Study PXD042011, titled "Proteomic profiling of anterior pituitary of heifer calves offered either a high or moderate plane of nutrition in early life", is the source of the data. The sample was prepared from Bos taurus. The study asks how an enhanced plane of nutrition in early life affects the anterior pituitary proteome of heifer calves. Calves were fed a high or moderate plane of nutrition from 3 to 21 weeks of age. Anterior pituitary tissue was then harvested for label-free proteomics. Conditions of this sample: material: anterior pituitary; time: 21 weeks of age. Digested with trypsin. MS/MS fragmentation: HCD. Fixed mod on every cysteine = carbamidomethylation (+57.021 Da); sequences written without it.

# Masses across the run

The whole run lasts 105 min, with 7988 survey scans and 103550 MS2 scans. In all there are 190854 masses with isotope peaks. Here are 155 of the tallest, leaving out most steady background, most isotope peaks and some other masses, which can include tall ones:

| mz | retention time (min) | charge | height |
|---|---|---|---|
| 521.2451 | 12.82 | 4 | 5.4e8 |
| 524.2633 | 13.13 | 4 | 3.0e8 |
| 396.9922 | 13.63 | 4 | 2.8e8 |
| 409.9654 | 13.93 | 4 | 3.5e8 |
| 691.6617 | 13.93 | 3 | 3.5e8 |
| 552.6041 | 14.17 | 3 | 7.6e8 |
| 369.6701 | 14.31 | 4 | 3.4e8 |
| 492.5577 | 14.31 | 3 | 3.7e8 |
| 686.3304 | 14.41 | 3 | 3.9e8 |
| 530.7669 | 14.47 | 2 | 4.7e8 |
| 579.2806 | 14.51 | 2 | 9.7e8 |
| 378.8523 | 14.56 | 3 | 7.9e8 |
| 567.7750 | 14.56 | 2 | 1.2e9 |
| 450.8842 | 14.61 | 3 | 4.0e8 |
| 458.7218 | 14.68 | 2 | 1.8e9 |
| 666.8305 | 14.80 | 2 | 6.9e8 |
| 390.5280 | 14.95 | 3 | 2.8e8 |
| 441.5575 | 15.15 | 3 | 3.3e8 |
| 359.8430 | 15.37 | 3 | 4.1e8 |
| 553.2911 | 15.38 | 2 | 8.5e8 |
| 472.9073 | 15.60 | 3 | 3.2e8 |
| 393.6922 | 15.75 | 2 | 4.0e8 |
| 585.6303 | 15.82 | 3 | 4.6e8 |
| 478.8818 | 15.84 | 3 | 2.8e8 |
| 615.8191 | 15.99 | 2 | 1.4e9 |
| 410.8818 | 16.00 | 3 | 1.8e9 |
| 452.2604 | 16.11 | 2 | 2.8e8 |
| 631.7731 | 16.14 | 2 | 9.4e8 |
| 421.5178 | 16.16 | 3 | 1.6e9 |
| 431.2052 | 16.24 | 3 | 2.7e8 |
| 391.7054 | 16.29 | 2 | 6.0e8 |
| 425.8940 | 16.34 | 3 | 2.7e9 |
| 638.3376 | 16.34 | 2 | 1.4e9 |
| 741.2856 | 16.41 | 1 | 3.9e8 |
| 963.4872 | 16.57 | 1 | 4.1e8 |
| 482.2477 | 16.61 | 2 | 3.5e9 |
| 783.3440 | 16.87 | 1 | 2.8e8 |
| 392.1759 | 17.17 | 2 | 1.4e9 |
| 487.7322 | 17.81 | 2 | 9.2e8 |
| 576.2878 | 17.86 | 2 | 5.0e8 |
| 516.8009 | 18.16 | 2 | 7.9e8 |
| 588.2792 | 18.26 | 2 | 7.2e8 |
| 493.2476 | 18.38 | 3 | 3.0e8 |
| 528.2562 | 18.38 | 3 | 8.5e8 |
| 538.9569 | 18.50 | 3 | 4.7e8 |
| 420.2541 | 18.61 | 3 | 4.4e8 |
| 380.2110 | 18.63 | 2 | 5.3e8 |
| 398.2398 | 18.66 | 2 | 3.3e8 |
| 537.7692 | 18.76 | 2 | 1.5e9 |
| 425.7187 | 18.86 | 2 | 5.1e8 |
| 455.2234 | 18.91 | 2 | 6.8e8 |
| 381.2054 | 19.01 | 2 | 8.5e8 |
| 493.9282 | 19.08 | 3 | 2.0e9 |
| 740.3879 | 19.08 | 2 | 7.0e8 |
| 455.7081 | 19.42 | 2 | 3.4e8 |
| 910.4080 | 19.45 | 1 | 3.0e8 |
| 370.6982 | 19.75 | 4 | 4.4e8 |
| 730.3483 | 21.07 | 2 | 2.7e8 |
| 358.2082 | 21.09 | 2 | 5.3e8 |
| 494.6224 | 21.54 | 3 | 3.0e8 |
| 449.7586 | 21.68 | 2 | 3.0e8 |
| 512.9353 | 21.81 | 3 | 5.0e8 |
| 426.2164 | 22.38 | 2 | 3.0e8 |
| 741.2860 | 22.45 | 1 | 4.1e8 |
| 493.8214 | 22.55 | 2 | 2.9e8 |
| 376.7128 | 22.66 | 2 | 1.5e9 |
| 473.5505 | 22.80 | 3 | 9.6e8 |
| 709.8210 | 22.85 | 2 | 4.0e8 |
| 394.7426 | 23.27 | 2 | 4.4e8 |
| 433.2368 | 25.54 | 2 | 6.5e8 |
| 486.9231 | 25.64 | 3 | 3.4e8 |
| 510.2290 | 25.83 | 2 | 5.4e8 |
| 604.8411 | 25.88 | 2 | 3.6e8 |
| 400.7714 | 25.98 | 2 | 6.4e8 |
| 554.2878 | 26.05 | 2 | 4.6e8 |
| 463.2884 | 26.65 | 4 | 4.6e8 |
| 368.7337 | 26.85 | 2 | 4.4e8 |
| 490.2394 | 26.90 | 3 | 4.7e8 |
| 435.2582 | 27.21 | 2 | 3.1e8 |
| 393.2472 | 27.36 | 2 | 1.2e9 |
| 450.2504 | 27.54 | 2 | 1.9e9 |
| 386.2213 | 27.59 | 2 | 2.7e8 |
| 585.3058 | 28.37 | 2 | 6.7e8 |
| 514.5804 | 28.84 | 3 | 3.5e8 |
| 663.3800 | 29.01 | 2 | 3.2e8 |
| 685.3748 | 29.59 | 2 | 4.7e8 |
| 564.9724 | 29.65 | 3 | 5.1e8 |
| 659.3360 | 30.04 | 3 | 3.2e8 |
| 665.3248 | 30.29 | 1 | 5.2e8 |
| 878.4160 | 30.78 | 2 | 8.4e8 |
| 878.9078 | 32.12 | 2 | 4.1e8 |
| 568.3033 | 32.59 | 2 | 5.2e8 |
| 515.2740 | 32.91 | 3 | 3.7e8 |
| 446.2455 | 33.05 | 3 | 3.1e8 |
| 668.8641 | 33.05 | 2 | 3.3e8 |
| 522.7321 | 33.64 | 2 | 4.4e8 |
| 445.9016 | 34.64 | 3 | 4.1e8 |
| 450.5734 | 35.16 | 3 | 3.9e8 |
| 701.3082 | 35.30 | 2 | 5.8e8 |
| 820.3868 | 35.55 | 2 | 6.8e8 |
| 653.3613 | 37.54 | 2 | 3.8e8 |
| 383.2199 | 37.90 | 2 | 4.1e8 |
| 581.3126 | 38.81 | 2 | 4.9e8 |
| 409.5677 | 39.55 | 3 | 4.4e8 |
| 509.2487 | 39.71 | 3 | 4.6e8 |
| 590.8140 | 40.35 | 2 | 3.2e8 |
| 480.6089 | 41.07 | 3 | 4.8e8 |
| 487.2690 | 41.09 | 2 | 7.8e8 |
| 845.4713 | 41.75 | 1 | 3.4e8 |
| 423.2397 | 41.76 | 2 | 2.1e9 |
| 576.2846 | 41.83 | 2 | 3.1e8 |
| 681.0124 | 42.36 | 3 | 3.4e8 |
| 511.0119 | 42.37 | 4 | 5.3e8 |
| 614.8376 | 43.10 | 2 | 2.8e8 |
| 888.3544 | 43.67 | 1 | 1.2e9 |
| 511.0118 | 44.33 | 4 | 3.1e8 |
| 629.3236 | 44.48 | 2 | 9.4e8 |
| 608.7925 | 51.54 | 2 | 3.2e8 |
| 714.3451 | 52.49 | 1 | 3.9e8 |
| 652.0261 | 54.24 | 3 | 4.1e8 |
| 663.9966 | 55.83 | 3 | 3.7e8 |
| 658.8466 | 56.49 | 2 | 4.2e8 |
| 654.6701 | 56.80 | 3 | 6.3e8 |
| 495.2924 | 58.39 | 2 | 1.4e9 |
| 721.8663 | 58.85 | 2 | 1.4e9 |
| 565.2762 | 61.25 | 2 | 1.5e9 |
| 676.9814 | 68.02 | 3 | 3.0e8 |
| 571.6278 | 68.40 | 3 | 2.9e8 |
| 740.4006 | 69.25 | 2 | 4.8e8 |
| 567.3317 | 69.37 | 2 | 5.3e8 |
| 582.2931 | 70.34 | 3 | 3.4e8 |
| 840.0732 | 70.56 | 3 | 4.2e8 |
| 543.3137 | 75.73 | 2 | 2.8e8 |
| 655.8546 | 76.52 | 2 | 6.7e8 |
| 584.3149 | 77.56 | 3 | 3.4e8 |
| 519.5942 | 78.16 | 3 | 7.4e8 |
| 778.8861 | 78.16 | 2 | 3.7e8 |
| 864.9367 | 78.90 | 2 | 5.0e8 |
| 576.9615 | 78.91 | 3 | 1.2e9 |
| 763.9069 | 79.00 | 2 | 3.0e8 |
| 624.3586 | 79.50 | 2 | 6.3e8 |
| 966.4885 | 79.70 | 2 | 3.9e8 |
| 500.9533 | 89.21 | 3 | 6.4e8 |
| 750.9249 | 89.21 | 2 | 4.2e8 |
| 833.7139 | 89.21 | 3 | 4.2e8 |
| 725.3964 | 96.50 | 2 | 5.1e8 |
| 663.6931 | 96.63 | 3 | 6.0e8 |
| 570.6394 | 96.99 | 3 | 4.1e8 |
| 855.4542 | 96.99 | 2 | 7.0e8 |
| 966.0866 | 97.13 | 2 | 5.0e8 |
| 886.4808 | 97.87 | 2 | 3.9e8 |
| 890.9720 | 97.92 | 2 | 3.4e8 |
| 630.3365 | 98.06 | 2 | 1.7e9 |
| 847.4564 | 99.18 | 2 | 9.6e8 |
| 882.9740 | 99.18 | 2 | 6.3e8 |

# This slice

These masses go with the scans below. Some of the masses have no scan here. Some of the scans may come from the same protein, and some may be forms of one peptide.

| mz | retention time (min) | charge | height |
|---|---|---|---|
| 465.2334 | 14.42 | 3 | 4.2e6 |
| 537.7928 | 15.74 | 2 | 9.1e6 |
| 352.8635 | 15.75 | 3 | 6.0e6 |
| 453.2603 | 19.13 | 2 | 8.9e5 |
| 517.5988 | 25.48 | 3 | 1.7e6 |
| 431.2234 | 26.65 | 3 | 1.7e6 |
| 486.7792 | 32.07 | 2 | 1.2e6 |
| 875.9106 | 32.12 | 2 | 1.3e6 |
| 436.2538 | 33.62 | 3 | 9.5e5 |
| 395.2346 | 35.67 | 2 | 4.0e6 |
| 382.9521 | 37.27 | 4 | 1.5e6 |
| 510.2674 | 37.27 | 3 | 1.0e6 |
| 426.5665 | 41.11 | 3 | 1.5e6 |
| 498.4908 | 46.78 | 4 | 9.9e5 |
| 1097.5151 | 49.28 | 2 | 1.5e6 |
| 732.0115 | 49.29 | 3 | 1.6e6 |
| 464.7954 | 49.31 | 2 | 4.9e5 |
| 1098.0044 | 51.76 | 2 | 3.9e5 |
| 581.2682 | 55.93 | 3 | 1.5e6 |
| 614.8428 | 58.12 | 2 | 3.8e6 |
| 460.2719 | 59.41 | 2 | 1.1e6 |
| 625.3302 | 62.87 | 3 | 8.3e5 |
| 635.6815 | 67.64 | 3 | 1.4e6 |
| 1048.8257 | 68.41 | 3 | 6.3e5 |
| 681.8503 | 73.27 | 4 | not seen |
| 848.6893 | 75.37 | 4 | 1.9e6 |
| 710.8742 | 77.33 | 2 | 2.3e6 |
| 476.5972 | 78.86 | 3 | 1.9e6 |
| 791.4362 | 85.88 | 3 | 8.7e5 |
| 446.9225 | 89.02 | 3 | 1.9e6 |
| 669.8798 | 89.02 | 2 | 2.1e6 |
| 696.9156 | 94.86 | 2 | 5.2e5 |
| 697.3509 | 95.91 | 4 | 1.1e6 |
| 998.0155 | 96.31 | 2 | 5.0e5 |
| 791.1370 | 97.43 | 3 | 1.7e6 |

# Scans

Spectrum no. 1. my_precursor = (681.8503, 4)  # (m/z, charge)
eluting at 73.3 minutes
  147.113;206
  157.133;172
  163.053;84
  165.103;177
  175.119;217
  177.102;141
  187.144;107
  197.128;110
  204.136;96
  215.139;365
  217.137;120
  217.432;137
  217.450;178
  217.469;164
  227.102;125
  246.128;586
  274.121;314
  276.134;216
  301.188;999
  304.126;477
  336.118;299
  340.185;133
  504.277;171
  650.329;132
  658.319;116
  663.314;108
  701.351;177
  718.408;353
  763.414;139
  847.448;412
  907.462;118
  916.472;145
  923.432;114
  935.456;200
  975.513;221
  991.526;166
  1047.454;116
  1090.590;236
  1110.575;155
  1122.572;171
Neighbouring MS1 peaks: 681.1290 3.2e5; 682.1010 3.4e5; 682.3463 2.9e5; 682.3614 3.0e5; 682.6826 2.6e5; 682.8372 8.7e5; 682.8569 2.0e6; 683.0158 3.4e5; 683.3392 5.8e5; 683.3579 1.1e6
Top hit: no peptide assigned

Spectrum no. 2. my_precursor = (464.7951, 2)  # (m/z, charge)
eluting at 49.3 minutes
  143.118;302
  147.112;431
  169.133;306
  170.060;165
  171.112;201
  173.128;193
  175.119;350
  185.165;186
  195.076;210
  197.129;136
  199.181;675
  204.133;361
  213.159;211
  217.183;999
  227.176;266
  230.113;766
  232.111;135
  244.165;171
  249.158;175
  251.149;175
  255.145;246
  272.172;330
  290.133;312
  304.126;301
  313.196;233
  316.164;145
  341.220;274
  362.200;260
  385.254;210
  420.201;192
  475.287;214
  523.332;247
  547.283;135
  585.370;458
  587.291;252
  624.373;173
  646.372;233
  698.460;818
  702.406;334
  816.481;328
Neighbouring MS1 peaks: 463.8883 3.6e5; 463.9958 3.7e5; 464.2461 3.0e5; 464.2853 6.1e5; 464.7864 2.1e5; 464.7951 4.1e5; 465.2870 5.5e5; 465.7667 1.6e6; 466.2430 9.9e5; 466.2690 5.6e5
Top hit: ILNILTNK, low, 55%
Assigned peaks: 147.112 y1, 199.181 a2, 227.176 b2, 341.220 b3, 362.200 y3, 475.287 y4, 702.406 y6

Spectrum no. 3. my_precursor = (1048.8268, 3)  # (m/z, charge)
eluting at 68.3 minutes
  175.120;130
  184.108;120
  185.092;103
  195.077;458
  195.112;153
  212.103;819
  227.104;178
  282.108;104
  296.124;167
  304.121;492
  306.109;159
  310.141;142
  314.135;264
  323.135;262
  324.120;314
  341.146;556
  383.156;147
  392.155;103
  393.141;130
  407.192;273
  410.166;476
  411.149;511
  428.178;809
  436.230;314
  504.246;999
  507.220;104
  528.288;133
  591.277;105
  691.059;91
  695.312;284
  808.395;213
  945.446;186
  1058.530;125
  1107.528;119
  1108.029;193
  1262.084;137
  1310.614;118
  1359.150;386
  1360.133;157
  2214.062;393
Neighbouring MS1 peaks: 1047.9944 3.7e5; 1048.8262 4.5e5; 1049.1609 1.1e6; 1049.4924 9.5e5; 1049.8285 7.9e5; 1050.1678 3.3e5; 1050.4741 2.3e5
Top hit: NPESPPPPDPAWEEQQTSVLHLSGDNFR, high, 90%
Assigned peaks: 175.120 y1, 184.108 a2, 185.092 int(SP), 195.077 b2-NH3, 195.112 int(PP), 212.103 b2, 227.104 int(PE), 296.124 y5-NH3++, 310.141 int(PPD), 314.135 int(PES), 323.135 b3-H2O, 324.120 b3-NH3, 341.146 b3, 407.192 int(PPPD), 410.166 b4-H2O, 411.149 b4-NH3, 428.178 b4, 436.230 y3, 504.246 int(PPPPD), 507.220 b5-H2O, 695.312 y6, 808.395 y7, 945.446 y8, 1058.530 y9, 1107.528 y19++, 1108.029 y19++ isotope, 1262.084 y22++, 1310.614 y23++, 1359.150 y24++, 2214.062 y19

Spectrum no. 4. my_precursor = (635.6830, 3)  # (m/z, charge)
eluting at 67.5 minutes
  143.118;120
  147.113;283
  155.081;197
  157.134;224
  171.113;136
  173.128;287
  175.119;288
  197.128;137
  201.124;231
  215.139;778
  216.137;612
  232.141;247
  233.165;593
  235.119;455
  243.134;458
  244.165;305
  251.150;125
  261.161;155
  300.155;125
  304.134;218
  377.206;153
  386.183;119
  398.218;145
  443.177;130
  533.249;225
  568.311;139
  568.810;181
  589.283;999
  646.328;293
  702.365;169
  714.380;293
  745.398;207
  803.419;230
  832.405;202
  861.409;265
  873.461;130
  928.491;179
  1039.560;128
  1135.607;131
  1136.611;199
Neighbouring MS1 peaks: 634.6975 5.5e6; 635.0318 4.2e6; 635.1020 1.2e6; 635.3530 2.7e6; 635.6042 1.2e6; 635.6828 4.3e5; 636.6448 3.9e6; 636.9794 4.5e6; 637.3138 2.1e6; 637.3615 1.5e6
Top hit: TVVLHSQPGLQVLWDGR, very high, 99%
Assigned peaks: 173.128 a2, 175.119 y1, 201.124 b2, 232.141 y2, 533.249 y4, 646.328 y5, 745.398 y6, 803.419 y14++, 873.461 y7
Further peaks fit a co-eluting peptide: LFTFHADICTLPDTEK [z=3] - 147.113 y1, 261.161 b2, 377.206 y3, 589.283 y5, 702.365 y6, 832.405 b7

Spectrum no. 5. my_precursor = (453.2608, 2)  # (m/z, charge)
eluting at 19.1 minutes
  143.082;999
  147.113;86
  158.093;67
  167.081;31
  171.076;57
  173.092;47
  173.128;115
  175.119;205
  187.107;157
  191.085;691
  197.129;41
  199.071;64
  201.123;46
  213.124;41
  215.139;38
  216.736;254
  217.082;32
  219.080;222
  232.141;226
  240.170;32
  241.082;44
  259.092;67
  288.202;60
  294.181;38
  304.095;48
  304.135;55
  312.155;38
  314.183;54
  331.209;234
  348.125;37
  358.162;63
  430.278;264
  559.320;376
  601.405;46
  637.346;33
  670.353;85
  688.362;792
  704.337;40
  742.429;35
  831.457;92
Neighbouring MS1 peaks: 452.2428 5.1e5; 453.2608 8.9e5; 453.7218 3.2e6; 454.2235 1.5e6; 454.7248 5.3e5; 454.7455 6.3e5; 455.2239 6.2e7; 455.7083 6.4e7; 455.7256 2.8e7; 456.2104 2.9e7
Top hit: no confident match
Several fragments fit a peptide of similar m/z: SMEEVVGR [z=2] - 175.119 y1, 219.080 b2, 232.141 y2, 331.209 y3, 348.125 b3, 430.278 y4, 559.320 y5, 688.362 y6

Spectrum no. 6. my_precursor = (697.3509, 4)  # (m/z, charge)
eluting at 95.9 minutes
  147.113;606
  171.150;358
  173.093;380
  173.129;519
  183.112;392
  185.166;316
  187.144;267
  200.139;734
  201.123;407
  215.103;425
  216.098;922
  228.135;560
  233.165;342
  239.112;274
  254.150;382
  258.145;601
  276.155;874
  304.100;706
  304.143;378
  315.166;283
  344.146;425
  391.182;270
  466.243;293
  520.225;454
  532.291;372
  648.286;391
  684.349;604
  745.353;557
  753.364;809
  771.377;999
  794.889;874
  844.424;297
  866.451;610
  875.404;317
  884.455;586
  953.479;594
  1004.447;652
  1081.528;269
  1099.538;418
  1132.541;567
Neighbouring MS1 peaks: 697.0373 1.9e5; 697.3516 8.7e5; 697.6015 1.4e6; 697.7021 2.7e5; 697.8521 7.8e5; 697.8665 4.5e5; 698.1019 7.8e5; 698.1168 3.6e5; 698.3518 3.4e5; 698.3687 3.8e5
Top hit: NLTHFASLSQVVDELKENLQEDEK, very high, 99%
Assigned peaks: 147.113 y1, 173.129 int(SL-CO), 183.112 int(SL-H2O), 200.139 a2, 201.123 int(SL), 215.103 int(VD), 216.098 int(SQ), 228.135 b2, 239.112 int(TH), 258.145 y2-H2O, 276.155 y2, 315.166 int(SQV), 344.146 int(VDE), 391.182 y3, 466.243 b4, 520.225 y4, 648.286 y5, 684.349 b6, 745.353 y12++, 753.364 b7-H2O, 771.377 b7, 794.889 y13++, 844.424 y14++, 866.451 b8-H2O, 875.404 y7, 884.455 b8, 953.479 b9-H2O, 1004.447 y8, 1081.528 b10-H2O, 1099.538 b10, 1132.541 y9

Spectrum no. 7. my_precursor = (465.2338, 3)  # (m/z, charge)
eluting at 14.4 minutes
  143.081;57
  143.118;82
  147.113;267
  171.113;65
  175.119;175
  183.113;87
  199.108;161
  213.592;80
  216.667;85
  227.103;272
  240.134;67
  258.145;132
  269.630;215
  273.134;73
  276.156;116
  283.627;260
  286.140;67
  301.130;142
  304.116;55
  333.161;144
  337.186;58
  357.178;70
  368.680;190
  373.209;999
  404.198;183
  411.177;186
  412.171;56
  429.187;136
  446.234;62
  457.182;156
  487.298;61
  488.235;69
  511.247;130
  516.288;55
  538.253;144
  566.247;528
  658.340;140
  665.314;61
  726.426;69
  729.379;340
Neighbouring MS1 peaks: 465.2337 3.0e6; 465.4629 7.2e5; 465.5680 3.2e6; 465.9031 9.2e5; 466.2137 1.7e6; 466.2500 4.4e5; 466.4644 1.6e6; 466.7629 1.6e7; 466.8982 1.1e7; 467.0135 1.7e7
Top hit: HYQHVAAVDPEK, very high, 99%
Assigned peaks: 143.081 int(AA), 143.118 int(VA-CO), 147.113 y1, 171.113 int(VA), 199.108 int(PE-CO), 227.103 int(PE), 258.145 y2-H2O, 273.134 a2, 276.156 y2, 283.627 b4++, 286.140 int(AVD), 301.130 b2, 333.161 b5++, 357.178 int(AAVD), 368.680 b6++, 373.209 y3, 404.198 b7++, 411.177 b3-H2O, 429.187 b3, 488.235 y4, 511.247 b9++, 538.253 a4, 566.247 b4, 658.340 y6, 665.314 b5, 729.379 y7

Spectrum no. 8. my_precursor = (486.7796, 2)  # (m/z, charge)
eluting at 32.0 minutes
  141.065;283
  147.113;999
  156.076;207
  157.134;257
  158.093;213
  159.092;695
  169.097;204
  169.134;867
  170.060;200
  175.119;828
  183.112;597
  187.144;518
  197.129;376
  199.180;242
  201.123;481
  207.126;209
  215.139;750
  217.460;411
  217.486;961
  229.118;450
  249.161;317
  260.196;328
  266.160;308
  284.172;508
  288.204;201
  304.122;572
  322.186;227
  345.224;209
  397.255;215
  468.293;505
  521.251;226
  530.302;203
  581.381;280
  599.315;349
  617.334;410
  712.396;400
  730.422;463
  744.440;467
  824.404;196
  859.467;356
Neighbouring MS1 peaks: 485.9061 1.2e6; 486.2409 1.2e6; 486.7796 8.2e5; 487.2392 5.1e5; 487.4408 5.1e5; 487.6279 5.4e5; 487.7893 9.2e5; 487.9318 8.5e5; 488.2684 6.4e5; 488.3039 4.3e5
Top hit: LDYIALHK, very high, 99%
Assigned peaks: 147.113 y1, 201.123 a2, 229.118 b2, 266.160 y2-H2O, 284.172 y2, 322.186 int(ALH), 397.255 y3, 468.293 y4, 581.381 y5, 744.440 y6, 859.467 y7

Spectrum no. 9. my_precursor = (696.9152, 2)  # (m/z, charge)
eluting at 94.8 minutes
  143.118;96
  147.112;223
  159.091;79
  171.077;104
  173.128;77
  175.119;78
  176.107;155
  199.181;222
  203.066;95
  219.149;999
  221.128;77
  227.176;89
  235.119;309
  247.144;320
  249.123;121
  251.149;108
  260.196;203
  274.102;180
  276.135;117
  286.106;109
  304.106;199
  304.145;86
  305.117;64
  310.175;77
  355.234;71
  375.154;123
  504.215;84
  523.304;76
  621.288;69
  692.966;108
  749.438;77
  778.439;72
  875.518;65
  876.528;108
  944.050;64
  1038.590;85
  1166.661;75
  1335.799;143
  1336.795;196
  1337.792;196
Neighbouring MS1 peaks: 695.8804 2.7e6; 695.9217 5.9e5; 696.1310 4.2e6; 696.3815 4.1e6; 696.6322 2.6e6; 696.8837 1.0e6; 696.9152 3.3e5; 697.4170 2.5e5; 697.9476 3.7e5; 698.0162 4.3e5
Top hit: LLQFIQNIIYK, very high, 99%
Assigned peaks: 147.112 y1, 199.181 a2, 227.176 b2, 310.175 y2, 355.234 b3, 778.439 y6, 1038.590 y8, 1166.661 y9

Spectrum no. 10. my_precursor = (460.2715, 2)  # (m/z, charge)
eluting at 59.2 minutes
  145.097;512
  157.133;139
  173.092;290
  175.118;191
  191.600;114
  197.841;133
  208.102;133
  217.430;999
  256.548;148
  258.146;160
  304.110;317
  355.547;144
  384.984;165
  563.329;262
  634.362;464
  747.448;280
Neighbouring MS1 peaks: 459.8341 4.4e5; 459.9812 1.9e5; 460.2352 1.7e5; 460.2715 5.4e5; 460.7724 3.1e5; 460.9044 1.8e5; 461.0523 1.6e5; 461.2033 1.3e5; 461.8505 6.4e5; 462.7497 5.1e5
Top hit: TALAQLFR, high, 90%
Assigned peaks: 145.097 a2, 173.092 b2, 175.118 y1, 563.329 y4, 634.362 y5, 747.448 y6

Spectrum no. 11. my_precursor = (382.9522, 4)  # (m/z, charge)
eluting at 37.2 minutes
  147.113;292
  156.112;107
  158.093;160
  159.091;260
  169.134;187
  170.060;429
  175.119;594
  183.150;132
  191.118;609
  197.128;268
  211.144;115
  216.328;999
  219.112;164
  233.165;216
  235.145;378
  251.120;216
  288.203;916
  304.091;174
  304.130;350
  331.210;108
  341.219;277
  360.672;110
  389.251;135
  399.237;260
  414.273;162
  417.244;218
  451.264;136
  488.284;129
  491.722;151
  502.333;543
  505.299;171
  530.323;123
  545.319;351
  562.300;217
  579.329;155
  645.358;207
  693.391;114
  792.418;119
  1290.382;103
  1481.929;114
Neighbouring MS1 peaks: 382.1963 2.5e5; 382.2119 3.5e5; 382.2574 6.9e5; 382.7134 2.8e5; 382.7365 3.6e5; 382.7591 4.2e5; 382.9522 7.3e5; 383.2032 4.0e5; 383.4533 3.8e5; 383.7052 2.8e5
Top hit: QRVESHFDLELR, very high, 99%
Assigned peaks: 158.093 y1-NH3, 175.119 y1, 288.203 y2, 360.672 b6-NH3++, 399.237 y3-H2O, 417.244 y3, 491.722 b8-NH3++, 530.323 y4, 645.358 y5, 792.418 y6

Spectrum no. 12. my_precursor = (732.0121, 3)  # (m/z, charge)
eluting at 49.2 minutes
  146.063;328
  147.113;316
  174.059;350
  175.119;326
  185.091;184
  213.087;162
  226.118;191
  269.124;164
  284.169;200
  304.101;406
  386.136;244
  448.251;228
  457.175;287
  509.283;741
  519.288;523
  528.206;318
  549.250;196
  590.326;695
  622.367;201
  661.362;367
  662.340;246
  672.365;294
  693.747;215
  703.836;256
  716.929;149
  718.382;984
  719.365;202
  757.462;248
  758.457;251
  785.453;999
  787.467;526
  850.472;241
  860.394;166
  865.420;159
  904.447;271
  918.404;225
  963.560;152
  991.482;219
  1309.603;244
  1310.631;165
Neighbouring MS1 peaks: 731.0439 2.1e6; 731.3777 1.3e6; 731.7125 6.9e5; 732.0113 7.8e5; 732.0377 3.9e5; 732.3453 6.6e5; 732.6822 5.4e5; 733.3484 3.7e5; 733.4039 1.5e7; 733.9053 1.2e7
Top hit: IGCFALSEPGNGSDAGAAATTAR, high, 90%
Assigned peaks: 175.119 y1, 269.124 int(PGN), 448.251 y4, 519.288 y5, 528.206 int(PGNGSD), 549.250 b5, 590.326 y6, 661.362 y7, 662.340 b6, 718.382 y8, 860.394 b8-H2O, 904.447 y10, 991.482 y11

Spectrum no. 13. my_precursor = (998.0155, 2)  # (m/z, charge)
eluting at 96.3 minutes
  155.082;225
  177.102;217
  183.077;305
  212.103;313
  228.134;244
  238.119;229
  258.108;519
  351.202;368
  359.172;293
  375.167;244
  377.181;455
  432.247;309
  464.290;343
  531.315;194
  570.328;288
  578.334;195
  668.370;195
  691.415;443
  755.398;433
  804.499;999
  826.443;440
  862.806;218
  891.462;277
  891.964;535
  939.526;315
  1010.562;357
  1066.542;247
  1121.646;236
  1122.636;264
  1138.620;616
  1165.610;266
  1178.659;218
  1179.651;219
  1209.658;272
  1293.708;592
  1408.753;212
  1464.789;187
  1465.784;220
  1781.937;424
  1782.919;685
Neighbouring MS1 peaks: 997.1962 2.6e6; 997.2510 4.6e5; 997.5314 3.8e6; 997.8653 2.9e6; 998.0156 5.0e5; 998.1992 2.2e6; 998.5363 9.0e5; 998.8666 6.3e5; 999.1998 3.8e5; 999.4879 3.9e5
Top hit: VTNLSDTVVGLESFIGSEK, low, 60%
Assigned peaks: 1066.542 y10, 1165.610 y11

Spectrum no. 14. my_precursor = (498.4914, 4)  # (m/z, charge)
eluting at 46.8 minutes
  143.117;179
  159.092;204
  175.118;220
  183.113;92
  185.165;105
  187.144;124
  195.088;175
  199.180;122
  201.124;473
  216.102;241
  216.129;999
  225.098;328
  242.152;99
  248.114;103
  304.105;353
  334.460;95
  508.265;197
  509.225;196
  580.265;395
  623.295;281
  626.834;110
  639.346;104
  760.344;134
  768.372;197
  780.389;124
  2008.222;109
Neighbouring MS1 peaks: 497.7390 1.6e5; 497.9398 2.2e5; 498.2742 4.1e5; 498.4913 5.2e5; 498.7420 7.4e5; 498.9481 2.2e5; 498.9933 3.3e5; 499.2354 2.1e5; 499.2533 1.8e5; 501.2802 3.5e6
Top hit: HGAWGAVSHSQLHDFWR, high, 90%
Assigned peaks: 159.092 Imm-W, 175.118 y1, 195.088 b2, 248.114 b3-H2O, 508.265 y3, 509.225 b5, 580.265 b6, 623.295 y4, 760.344 y5

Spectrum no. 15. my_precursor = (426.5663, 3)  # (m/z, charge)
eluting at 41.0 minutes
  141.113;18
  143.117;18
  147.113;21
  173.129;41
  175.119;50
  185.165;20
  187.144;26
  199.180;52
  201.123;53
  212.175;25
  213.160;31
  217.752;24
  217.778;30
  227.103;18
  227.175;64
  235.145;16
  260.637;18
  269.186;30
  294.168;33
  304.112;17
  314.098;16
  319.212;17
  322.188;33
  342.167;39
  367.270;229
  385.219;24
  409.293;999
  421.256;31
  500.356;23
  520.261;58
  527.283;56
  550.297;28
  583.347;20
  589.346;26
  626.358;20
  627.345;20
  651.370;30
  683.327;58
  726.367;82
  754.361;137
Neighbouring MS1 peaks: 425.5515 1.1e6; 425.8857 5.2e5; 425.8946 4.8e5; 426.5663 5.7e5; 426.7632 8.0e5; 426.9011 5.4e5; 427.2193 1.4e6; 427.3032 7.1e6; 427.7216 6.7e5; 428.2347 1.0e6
Top hit: IRDLETEVFR, high, 90%
Assigned peaks: 175.119 y1, 322.188 y2, 385.219 b3, 421.256 y3, 550.297 y4, 627.345 b5

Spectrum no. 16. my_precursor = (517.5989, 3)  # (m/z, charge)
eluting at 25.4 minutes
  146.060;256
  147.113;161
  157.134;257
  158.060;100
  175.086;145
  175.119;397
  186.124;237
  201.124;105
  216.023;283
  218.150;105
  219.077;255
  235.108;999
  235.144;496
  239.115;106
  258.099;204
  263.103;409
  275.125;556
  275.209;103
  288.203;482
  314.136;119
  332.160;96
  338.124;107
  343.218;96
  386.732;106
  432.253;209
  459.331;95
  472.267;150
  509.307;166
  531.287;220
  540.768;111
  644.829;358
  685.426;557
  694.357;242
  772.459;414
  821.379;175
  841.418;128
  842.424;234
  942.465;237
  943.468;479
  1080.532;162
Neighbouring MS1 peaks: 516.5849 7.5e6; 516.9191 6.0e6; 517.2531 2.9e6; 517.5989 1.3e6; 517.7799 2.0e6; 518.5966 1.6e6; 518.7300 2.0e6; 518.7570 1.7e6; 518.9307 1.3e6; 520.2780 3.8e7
Top hit: YVTEDERAALVER, high, 90%
Assigned peaks: 175.119 y1, 235.144 a2, 472.267 y8++, 644.829 y11++, 694.357 y12++

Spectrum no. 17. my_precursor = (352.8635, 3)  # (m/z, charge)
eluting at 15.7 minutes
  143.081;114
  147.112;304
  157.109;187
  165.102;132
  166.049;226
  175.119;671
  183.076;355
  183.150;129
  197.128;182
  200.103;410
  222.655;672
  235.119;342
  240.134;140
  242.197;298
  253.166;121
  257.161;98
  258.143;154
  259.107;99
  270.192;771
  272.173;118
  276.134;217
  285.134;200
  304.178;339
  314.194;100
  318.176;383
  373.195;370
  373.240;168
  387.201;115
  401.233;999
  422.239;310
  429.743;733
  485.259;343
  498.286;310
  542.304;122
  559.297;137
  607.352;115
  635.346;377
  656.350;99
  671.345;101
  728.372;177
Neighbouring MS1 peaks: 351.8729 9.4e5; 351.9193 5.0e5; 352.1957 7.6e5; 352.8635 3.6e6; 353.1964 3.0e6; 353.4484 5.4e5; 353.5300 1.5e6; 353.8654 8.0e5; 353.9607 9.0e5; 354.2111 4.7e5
Top hit: RIMPHFQK, very high, 99%
Assigned peaks: 147.112 y1, 242.197 a2, 253.166 b2-NH3, 257.161 y2-H2O, 258.143 y2-NH3, 270.192 b2, 318.176 b5++, 373.240 a3, 401.233 b3, 422.239 y3, 498.286 b4, 559.297 y4, 607.352 a5, 635.346 b5, 656.350 y5

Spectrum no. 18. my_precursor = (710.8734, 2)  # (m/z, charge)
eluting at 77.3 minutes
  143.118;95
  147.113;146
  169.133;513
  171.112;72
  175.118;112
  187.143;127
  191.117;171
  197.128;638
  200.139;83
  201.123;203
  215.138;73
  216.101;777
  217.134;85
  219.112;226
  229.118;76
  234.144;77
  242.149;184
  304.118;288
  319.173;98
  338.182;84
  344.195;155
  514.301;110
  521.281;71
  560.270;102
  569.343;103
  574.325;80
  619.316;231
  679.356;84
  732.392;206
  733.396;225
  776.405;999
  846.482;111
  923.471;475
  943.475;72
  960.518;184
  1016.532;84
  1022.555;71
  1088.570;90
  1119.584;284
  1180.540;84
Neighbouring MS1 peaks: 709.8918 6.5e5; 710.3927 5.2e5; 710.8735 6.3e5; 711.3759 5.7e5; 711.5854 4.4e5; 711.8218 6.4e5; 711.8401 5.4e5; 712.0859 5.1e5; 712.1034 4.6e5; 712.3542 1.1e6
Top hit: LGMPVFPSAAQFR, very high, 99%
Assigned peaks: 143.118 a2, 171.112 b2, 175.118 y1, 344.195 int(PVF), 521.281 y4, 679.356 y6, 776.405 y7, 923.471 y8, 1022.555 y9, 1119.584 y10

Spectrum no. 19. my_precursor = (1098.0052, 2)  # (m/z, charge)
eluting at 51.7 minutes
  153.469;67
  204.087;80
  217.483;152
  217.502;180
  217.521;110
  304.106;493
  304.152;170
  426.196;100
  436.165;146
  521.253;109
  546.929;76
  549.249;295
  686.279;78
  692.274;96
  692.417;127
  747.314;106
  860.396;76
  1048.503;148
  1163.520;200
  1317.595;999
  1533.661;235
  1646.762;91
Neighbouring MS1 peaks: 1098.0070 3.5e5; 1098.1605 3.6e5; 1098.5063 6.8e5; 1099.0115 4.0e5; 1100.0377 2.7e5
Top hit: IGCFALSEPGN(+0.98)GSDAGAAATTAR, low, 60%
Assigned peaks: 436.165 int(GCFA), 521.253 a5, 549.249 b5, 860.396 b8-H2O, 1048.503 y12, 1163.520 y13, 1317.595 y15, 1533.661 y17, 1646.762 y18

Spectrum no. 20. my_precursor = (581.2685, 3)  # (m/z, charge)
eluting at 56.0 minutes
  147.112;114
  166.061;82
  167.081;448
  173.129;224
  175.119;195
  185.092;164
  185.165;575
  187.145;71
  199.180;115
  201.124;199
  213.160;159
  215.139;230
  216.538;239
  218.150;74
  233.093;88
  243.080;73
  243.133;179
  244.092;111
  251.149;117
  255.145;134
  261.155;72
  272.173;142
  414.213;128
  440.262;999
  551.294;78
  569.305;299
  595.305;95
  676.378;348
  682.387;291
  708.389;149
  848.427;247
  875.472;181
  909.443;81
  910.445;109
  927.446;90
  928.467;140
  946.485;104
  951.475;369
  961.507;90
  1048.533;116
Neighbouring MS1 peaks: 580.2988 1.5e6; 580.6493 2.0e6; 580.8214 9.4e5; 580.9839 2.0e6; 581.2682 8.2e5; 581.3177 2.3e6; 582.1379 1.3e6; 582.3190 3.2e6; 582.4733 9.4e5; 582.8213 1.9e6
Top hit: EMENYEAPFHYLAK, low, 60%
Assigned peaks: 147.112 y1, 201.124 y2-NH3, 218.150 y2, 233.093 a2, 243.080 b2-H2O, 875.472 y7
Further peaks fit a co-eluting peptide: IHYLDTTTLIEPAPR [z=3] - 175.119 y1, 251.149 b2, 272.173 y2, 414.213 b3, 440.262 y4, 569.305 y5, 682.387 y6

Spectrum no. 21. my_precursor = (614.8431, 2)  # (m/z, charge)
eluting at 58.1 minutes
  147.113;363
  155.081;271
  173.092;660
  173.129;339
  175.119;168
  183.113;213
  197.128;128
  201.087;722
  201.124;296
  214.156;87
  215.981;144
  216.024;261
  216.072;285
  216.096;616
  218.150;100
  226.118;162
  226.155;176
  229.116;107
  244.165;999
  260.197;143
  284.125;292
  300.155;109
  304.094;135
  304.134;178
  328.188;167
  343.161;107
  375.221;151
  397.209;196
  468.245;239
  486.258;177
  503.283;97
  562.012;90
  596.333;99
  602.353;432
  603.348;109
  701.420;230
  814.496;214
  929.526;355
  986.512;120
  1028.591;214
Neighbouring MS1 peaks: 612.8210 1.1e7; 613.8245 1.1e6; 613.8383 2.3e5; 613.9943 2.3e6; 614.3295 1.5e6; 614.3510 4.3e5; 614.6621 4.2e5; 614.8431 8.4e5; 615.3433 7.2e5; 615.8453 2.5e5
Top hit: AEVDLVVQDLK, very high, 99%
Assigned peaks: 147.113 y1, 173.092 a2, 201.087 b2, 260.197 y2, 300.155 b3, 328.188 int(VDL), 343.161 int(VQD), 375.221 y3, 486.258 y4-NH3, 503.283 y4, 602.353 y5, 701.420 y6, 814.496 y7, 929.526 y8, 1028.591 y9

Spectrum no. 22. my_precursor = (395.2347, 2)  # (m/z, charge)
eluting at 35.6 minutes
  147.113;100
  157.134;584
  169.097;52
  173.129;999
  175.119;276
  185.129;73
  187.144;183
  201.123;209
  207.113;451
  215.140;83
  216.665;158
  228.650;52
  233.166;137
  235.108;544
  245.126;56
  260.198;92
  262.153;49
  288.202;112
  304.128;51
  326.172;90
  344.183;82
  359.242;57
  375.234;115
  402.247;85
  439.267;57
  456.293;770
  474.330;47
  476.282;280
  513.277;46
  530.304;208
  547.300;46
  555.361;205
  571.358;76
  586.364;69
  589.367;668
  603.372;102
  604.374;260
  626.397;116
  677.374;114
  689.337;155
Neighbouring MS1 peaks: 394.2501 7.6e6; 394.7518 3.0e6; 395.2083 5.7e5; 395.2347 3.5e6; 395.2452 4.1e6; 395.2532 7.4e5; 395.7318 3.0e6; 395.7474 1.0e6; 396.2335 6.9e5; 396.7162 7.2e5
Top hit: YAVPALR, very high, 99%
Assigned peaks: 175.119 y1, 207.113 a2, 228.650 y4++, 235.108 b2, 288.202 y2, 359.242 y3, 439.267 y4-NH3, 456.293 y4, 555.361 y5, 626.397 y6

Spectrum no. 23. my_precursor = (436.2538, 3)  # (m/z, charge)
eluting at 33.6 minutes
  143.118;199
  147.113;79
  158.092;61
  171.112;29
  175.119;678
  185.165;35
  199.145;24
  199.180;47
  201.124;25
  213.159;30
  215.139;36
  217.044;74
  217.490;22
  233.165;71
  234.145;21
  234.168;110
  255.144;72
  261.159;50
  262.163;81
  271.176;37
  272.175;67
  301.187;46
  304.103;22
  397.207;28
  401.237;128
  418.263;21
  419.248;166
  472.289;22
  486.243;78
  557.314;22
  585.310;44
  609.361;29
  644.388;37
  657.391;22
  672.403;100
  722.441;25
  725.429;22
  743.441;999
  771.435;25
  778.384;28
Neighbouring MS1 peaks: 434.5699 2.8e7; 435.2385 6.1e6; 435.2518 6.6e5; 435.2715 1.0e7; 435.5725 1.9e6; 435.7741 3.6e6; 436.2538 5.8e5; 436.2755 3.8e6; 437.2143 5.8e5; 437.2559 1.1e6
Top hit: TRNNVLVLYSK, high, 90%
Assigned peaks: 147.113 y1, 234.145 y2, 397.207 y3, 486.243 b4, 557.314 a5, 585.310 b5, 609.361 y5, 722.441 y6

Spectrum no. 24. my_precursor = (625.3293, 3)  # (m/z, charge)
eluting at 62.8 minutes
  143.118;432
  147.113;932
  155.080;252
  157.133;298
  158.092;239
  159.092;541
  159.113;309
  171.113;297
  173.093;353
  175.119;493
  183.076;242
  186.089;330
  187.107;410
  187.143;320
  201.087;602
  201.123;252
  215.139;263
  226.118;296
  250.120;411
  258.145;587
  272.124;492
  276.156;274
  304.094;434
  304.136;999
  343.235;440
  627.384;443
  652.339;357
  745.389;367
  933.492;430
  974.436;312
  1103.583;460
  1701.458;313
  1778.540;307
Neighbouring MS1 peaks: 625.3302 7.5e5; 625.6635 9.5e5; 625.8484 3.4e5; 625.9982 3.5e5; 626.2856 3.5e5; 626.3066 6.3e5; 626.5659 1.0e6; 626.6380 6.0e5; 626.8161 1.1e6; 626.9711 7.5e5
Top hit: EAALSVAEAVADKTELEK, high, 90%
Assigned peaks: 147.113 y1, 173.093 a2, 183.076 b2-H2O, 201.087 b2, 258.145 y2-H2O, 272.124 b3, 276.156 y2, 652.339 y12++, 745.389 y14++, 933.492 y8, 1103.583 y10

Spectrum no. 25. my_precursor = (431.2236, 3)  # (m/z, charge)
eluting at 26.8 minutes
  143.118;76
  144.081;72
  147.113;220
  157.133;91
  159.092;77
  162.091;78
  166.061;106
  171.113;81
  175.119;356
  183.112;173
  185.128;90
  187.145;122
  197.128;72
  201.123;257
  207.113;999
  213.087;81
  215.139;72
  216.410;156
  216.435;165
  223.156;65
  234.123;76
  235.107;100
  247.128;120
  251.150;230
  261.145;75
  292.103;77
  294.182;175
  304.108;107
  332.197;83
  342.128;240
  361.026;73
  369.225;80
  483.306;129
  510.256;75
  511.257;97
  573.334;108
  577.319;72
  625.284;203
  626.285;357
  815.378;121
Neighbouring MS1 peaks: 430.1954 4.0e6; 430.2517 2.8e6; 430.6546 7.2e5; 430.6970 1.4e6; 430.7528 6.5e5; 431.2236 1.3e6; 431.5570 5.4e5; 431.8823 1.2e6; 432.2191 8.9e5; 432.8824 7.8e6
Top hit: LGGPGDAFHAPPR, high, 90%
Assigned peaks: 143.118 a2, 171.113 b2, 175.119 y1, 369.225 y3, 577.319 y5

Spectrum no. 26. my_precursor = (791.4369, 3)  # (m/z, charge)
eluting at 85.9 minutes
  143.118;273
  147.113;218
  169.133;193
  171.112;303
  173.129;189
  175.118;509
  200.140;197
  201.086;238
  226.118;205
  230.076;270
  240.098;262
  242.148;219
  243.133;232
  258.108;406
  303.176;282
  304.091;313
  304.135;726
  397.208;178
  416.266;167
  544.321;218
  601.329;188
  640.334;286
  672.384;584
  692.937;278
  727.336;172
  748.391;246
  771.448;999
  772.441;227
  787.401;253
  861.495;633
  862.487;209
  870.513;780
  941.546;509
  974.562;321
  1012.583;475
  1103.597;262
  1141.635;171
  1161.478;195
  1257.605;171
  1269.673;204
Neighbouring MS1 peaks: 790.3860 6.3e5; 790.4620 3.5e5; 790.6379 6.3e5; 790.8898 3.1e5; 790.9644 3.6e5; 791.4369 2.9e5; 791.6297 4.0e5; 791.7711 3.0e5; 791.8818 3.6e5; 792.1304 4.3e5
Top hit: KGAGSSIFILEQEAAVVQQIQR, very high, 99%
Assigned peaks: 143.118 int(AV-CO), 171.112 int(AV), 175.118 y1, 201.086 int(EA), 240.098 int(EQ-H2O), 242.148 int(QI), 243.133 int(LE), 258.108 int(EQ), 303.176 y2, 416.266 y3, 544.321 y4, 601.329 b7, 672.384 y5, 748.391 b8, 771.448 y6, 861.495 b9, 870.513 y7, 941.546 y8, 974.562 b10, 1012.583 y9, 1103.597 b11, 1141.635 y10, 1269.673 y11

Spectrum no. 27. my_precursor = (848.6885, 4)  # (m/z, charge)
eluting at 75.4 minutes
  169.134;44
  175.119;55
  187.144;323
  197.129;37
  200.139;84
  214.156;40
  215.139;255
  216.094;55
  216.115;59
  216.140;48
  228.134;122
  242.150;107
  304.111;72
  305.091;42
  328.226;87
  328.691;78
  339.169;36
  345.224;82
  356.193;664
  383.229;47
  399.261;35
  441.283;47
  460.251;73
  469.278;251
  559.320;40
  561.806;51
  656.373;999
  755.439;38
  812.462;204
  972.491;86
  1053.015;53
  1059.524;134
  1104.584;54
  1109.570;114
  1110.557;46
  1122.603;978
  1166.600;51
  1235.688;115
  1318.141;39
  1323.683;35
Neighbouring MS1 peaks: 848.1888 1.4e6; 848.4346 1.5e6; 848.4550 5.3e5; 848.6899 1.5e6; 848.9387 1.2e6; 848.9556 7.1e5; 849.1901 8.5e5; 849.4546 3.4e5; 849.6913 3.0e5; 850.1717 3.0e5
Top hit: TLLASVGAACHSDLGDRPSPVLLSCGVPVDVAR with an M+2 precursor, high, 90%
Assigned peaks: 175.119 y1, 187.144 a2, 197.129 b2-H2O, 215.139 b2, 228.134 int(VGA), 305.091 int(SCG), 328.226 b3, 328.691 y6++, 345.224 y3, 399.261 b4, 460.251 y4, 559.320 y5, 656.373 y6, 755.439 y7, 812.462 y8, 972.491 y9, 1053.015 b21++, 1059.524 y10, 1109.570 b22++, 1318.141 b26++

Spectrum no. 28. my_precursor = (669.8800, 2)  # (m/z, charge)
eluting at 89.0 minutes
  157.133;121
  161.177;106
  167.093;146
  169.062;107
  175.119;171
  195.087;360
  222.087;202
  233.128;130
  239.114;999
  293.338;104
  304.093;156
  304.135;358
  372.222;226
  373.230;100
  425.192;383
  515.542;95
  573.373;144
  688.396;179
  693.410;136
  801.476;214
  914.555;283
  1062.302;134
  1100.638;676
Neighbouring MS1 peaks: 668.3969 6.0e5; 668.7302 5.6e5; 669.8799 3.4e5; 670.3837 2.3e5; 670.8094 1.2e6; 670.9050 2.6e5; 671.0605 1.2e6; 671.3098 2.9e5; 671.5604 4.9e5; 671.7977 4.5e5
Top hit: THWLLDLITAR, very high, 99%
Assigned peaks: 175.119 y1, 239.114 b2, 425.192 b3, 573.373 y5, 688.396 y6, 801.476 y7, 914.555 y8, 1100.638 y9

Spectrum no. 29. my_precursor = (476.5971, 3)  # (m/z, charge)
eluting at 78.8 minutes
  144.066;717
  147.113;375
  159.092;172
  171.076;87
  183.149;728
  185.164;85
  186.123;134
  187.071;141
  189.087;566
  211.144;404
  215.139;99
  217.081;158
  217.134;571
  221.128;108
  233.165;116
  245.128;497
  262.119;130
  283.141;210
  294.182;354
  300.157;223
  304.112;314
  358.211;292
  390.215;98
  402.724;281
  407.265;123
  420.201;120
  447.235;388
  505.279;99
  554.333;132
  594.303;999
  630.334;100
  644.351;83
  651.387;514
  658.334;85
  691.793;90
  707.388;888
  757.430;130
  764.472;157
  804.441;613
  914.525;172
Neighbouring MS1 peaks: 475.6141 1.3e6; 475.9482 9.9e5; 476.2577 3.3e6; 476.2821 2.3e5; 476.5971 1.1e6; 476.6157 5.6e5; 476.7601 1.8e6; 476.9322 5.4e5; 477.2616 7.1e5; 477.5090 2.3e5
Top hit: DTFNGKLPFLFK with an M+1 precursor, very high, 99%
Assigned peaks: 147.113 y1, 189.087 a2, 217.081 b2, 294.182 y2, 358.211 int(LPF), 407.265 y3, 447.235 int(FNGK), 505.279 int(PFLF), 554.333 y4, 651.387 y5, 764.472 y6

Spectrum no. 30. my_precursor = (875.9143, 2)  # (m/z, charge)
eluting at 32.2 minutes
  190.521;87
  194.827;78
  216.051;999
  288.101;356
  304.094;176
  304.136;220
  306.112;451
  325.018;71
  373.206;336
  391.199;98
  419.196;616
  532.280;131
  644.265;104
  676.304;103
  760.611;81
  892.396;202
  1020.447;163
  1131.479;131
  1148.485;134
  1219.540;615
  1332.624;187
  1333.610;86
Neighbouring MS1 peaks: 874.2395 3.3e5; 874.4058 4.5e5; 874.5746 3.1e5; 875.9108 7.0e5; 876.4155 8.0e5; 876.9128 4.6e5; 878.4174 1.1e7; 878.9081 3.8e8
Top hit: SSMLIAQQTDTSDPEK, very high, 99%
Assigned peaks: 288.101 b3-H2O, 306.112 b3, 373.206 y3, 391.199 a4, 419.196 b4, 532.280 b5, 676.304 y6, 892.396 y8, 1020.447 y9, 1131.479 y10-NH3, 1219.540 y11, 1332.624 y12

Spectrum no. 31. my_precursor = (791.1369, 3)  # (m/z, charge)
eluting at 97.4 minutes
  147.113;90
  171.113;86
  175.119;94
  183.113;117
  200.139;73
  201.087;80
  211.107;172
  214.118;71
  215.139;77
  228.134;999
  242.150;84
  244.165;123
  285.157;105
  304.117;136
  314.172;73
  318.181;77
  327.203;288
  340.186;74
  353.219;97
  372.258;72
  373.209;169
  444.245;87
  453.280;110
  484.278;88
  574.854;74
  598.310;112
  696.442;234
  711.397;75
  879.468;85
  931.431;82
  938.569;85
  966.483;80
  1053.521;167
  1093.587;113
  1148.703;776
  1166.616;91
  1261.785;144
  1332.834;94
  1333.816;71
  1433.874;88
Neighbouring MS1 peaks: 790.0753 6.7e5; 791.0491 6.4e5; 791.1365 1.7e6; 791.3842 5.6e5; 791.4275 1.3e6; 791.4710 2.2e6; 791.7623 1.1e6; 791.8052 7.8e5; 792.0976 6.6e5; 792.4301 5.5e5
Top hit: LNVAAELVQTALPLELPQVKPK, very high, 99%
Assigned peaks: 147.113 y1, 171.113 int(VA), 200.139 a2, 201.087 int(AE), 211.107 b2-NH3, 214.118 int(NV), 228.134 b2, 242.150 int(VAA), 244.165 y2, 285.157 int(NVA), 314.172 int(AEL), 327.203 b3, 340.186 int(PLE), 372.258 y3, 453.280 int(PQVK), 574.854 y10++, 696.442 y6, 711.397 b7, 938.569 y8, 1093.587 b11-NH3, 1148.703 y10, 1261.785 y11, 1332.834 y12, 1433.874 y13

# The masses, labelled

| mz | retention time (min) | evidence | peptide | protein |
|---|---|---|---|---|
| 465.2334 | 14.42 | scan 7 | HYQHVAAVDPEK | APLP1 |
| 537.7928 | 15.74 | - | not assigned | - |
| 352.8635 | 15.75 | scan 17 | RIMPHFQK | PDIA5 |
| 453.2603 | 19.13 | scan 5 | not assigned | - |
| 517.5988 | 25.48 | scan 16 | YVTEDERAALVER | EPM2AIP1 |
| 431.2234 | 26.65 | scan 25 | LGGPGDAFHAPPR | IDUA |
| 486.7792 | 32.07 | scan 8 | LDYIALHK | IDUA |
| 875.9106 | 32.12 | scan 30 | SSMLIAQQTDTSDPEK | RANGAP1 |
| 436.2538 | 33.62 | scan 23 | TRNNVLVLYSK | PDIA5 |
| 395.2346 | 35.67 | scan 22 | YAVPALR | PDIA5 |
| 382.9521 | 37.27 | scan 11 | QRVESHFDLELR | PRPF8 |
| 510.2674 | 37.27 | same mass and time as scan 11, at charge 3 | QRVESHFDLELR | PRPF8 |
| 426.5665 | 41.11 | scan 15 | IRDLETEVFR | PPP1R9A |
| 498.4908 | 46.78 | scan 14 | HGAWGAVSHSQLHDFWR | NBEA |
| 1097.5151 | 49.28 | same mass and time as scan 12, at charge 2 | IGCFALSEPGNGSDAGAAATTAR | ACADS |
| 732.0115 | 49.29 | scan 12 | IGCFALSEPGNGSDAGAAATTAR | ACADS |
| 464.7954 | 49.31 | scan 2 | ILNILTNK (uncertain) | NBEA, if the peptide is right |
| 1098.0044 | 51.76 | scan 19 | IGCFALSEPGN(+0.98)GSDAGAAATTAR (uncertain) | ACADS, if the peptide is right |
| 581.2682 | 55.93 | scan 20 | EMENYEAPFHYLAK (uncertain) | IFT27, if the peptide is right |
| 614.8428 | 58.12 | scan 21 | AEVDLVVQDLK | SCLY |
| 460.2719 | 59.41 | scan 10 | TALAQLFR | IFT27 |
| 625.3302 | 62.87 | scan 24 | EAALSVAEAVADKTELEK | RANGAP1 |
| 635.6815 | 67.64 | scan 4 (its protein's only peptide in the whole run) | TVVLHSQPGLQVLWDGR | KCP (rests on one peptide) |
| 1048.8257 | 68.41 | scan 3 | NPESPPPPDPAWEEQQTSVLHLSGDNFR | PDIA5 |
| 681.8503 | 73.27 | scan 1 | not assigned | - |
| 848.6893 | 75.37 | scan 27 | TLLASVGAACHSDLGDRPSPVLLSCGVPVDVAR with an M+2 precursor | SCLY |
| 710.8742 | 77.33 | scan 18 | LGMPVFPSAAQFR | IDUA |
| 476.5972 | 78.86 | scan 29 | DTFNGKLPFLFK with an M+1 precursor | MPI |
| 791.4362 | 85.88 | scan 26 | KGAGSSIFILEQEAAVVQQIQR | IDUA |
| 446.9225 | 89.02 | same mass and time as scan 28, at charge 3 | THWLLDLITAR | IDUA |
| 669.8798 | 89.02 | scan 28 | THWLLDLITAR | IDUA |
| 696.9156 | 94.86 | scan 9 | LLQFIQNIIYK | ELP4 |
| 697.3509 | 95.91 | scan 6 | NLTHFASLSQVVDELKENLQEDEK | EPM2AIP1 |
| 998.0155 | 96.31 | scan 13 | VTNLSDTVVGLESFIGSEK (uncertain) | ELP4, if the peptide is right |
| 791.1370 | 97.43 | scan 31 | LNVAAELVQTALPLELPQVKPK | AVEN |

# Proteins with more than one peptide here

- Scans 3, 17, 22 and 23: 4 peptides of Protein disulfide-isomerase A5 (PDIA5, Q2KIL5). These scans cover residues 47-57, 189-196, 366-372 and 383-410 of its 521 residues.
- Scans 6 and 16: 2 peptides of EPM2A interacting protein 1 (EPM2AIP1, A0AAA9T2N9). These scans cover residues 68-80 and 431-454 of its 608 residues.
- Scans 8, 18, 25, 26 and 28: 5 peptides of Alpha-L-iduronidase (IDUA, E1BDR2). These scans cover residues 89-99, 217-229, 255-284 and 489-501 of its 651 residues.
- Scans 21 and 27: 2 peptides of Selenocysteine lyase (SCLY, A2VDS1). These scans cover residues 371-403 and 417-427 of its 437 residues.
- Scans 24 and 30: 2 peptides of Ran GTPase-activating protein 1 (RANGAP1, A0A3Q1NF03). These scans cover residues 340-357 and 483-498 of its 617 residues.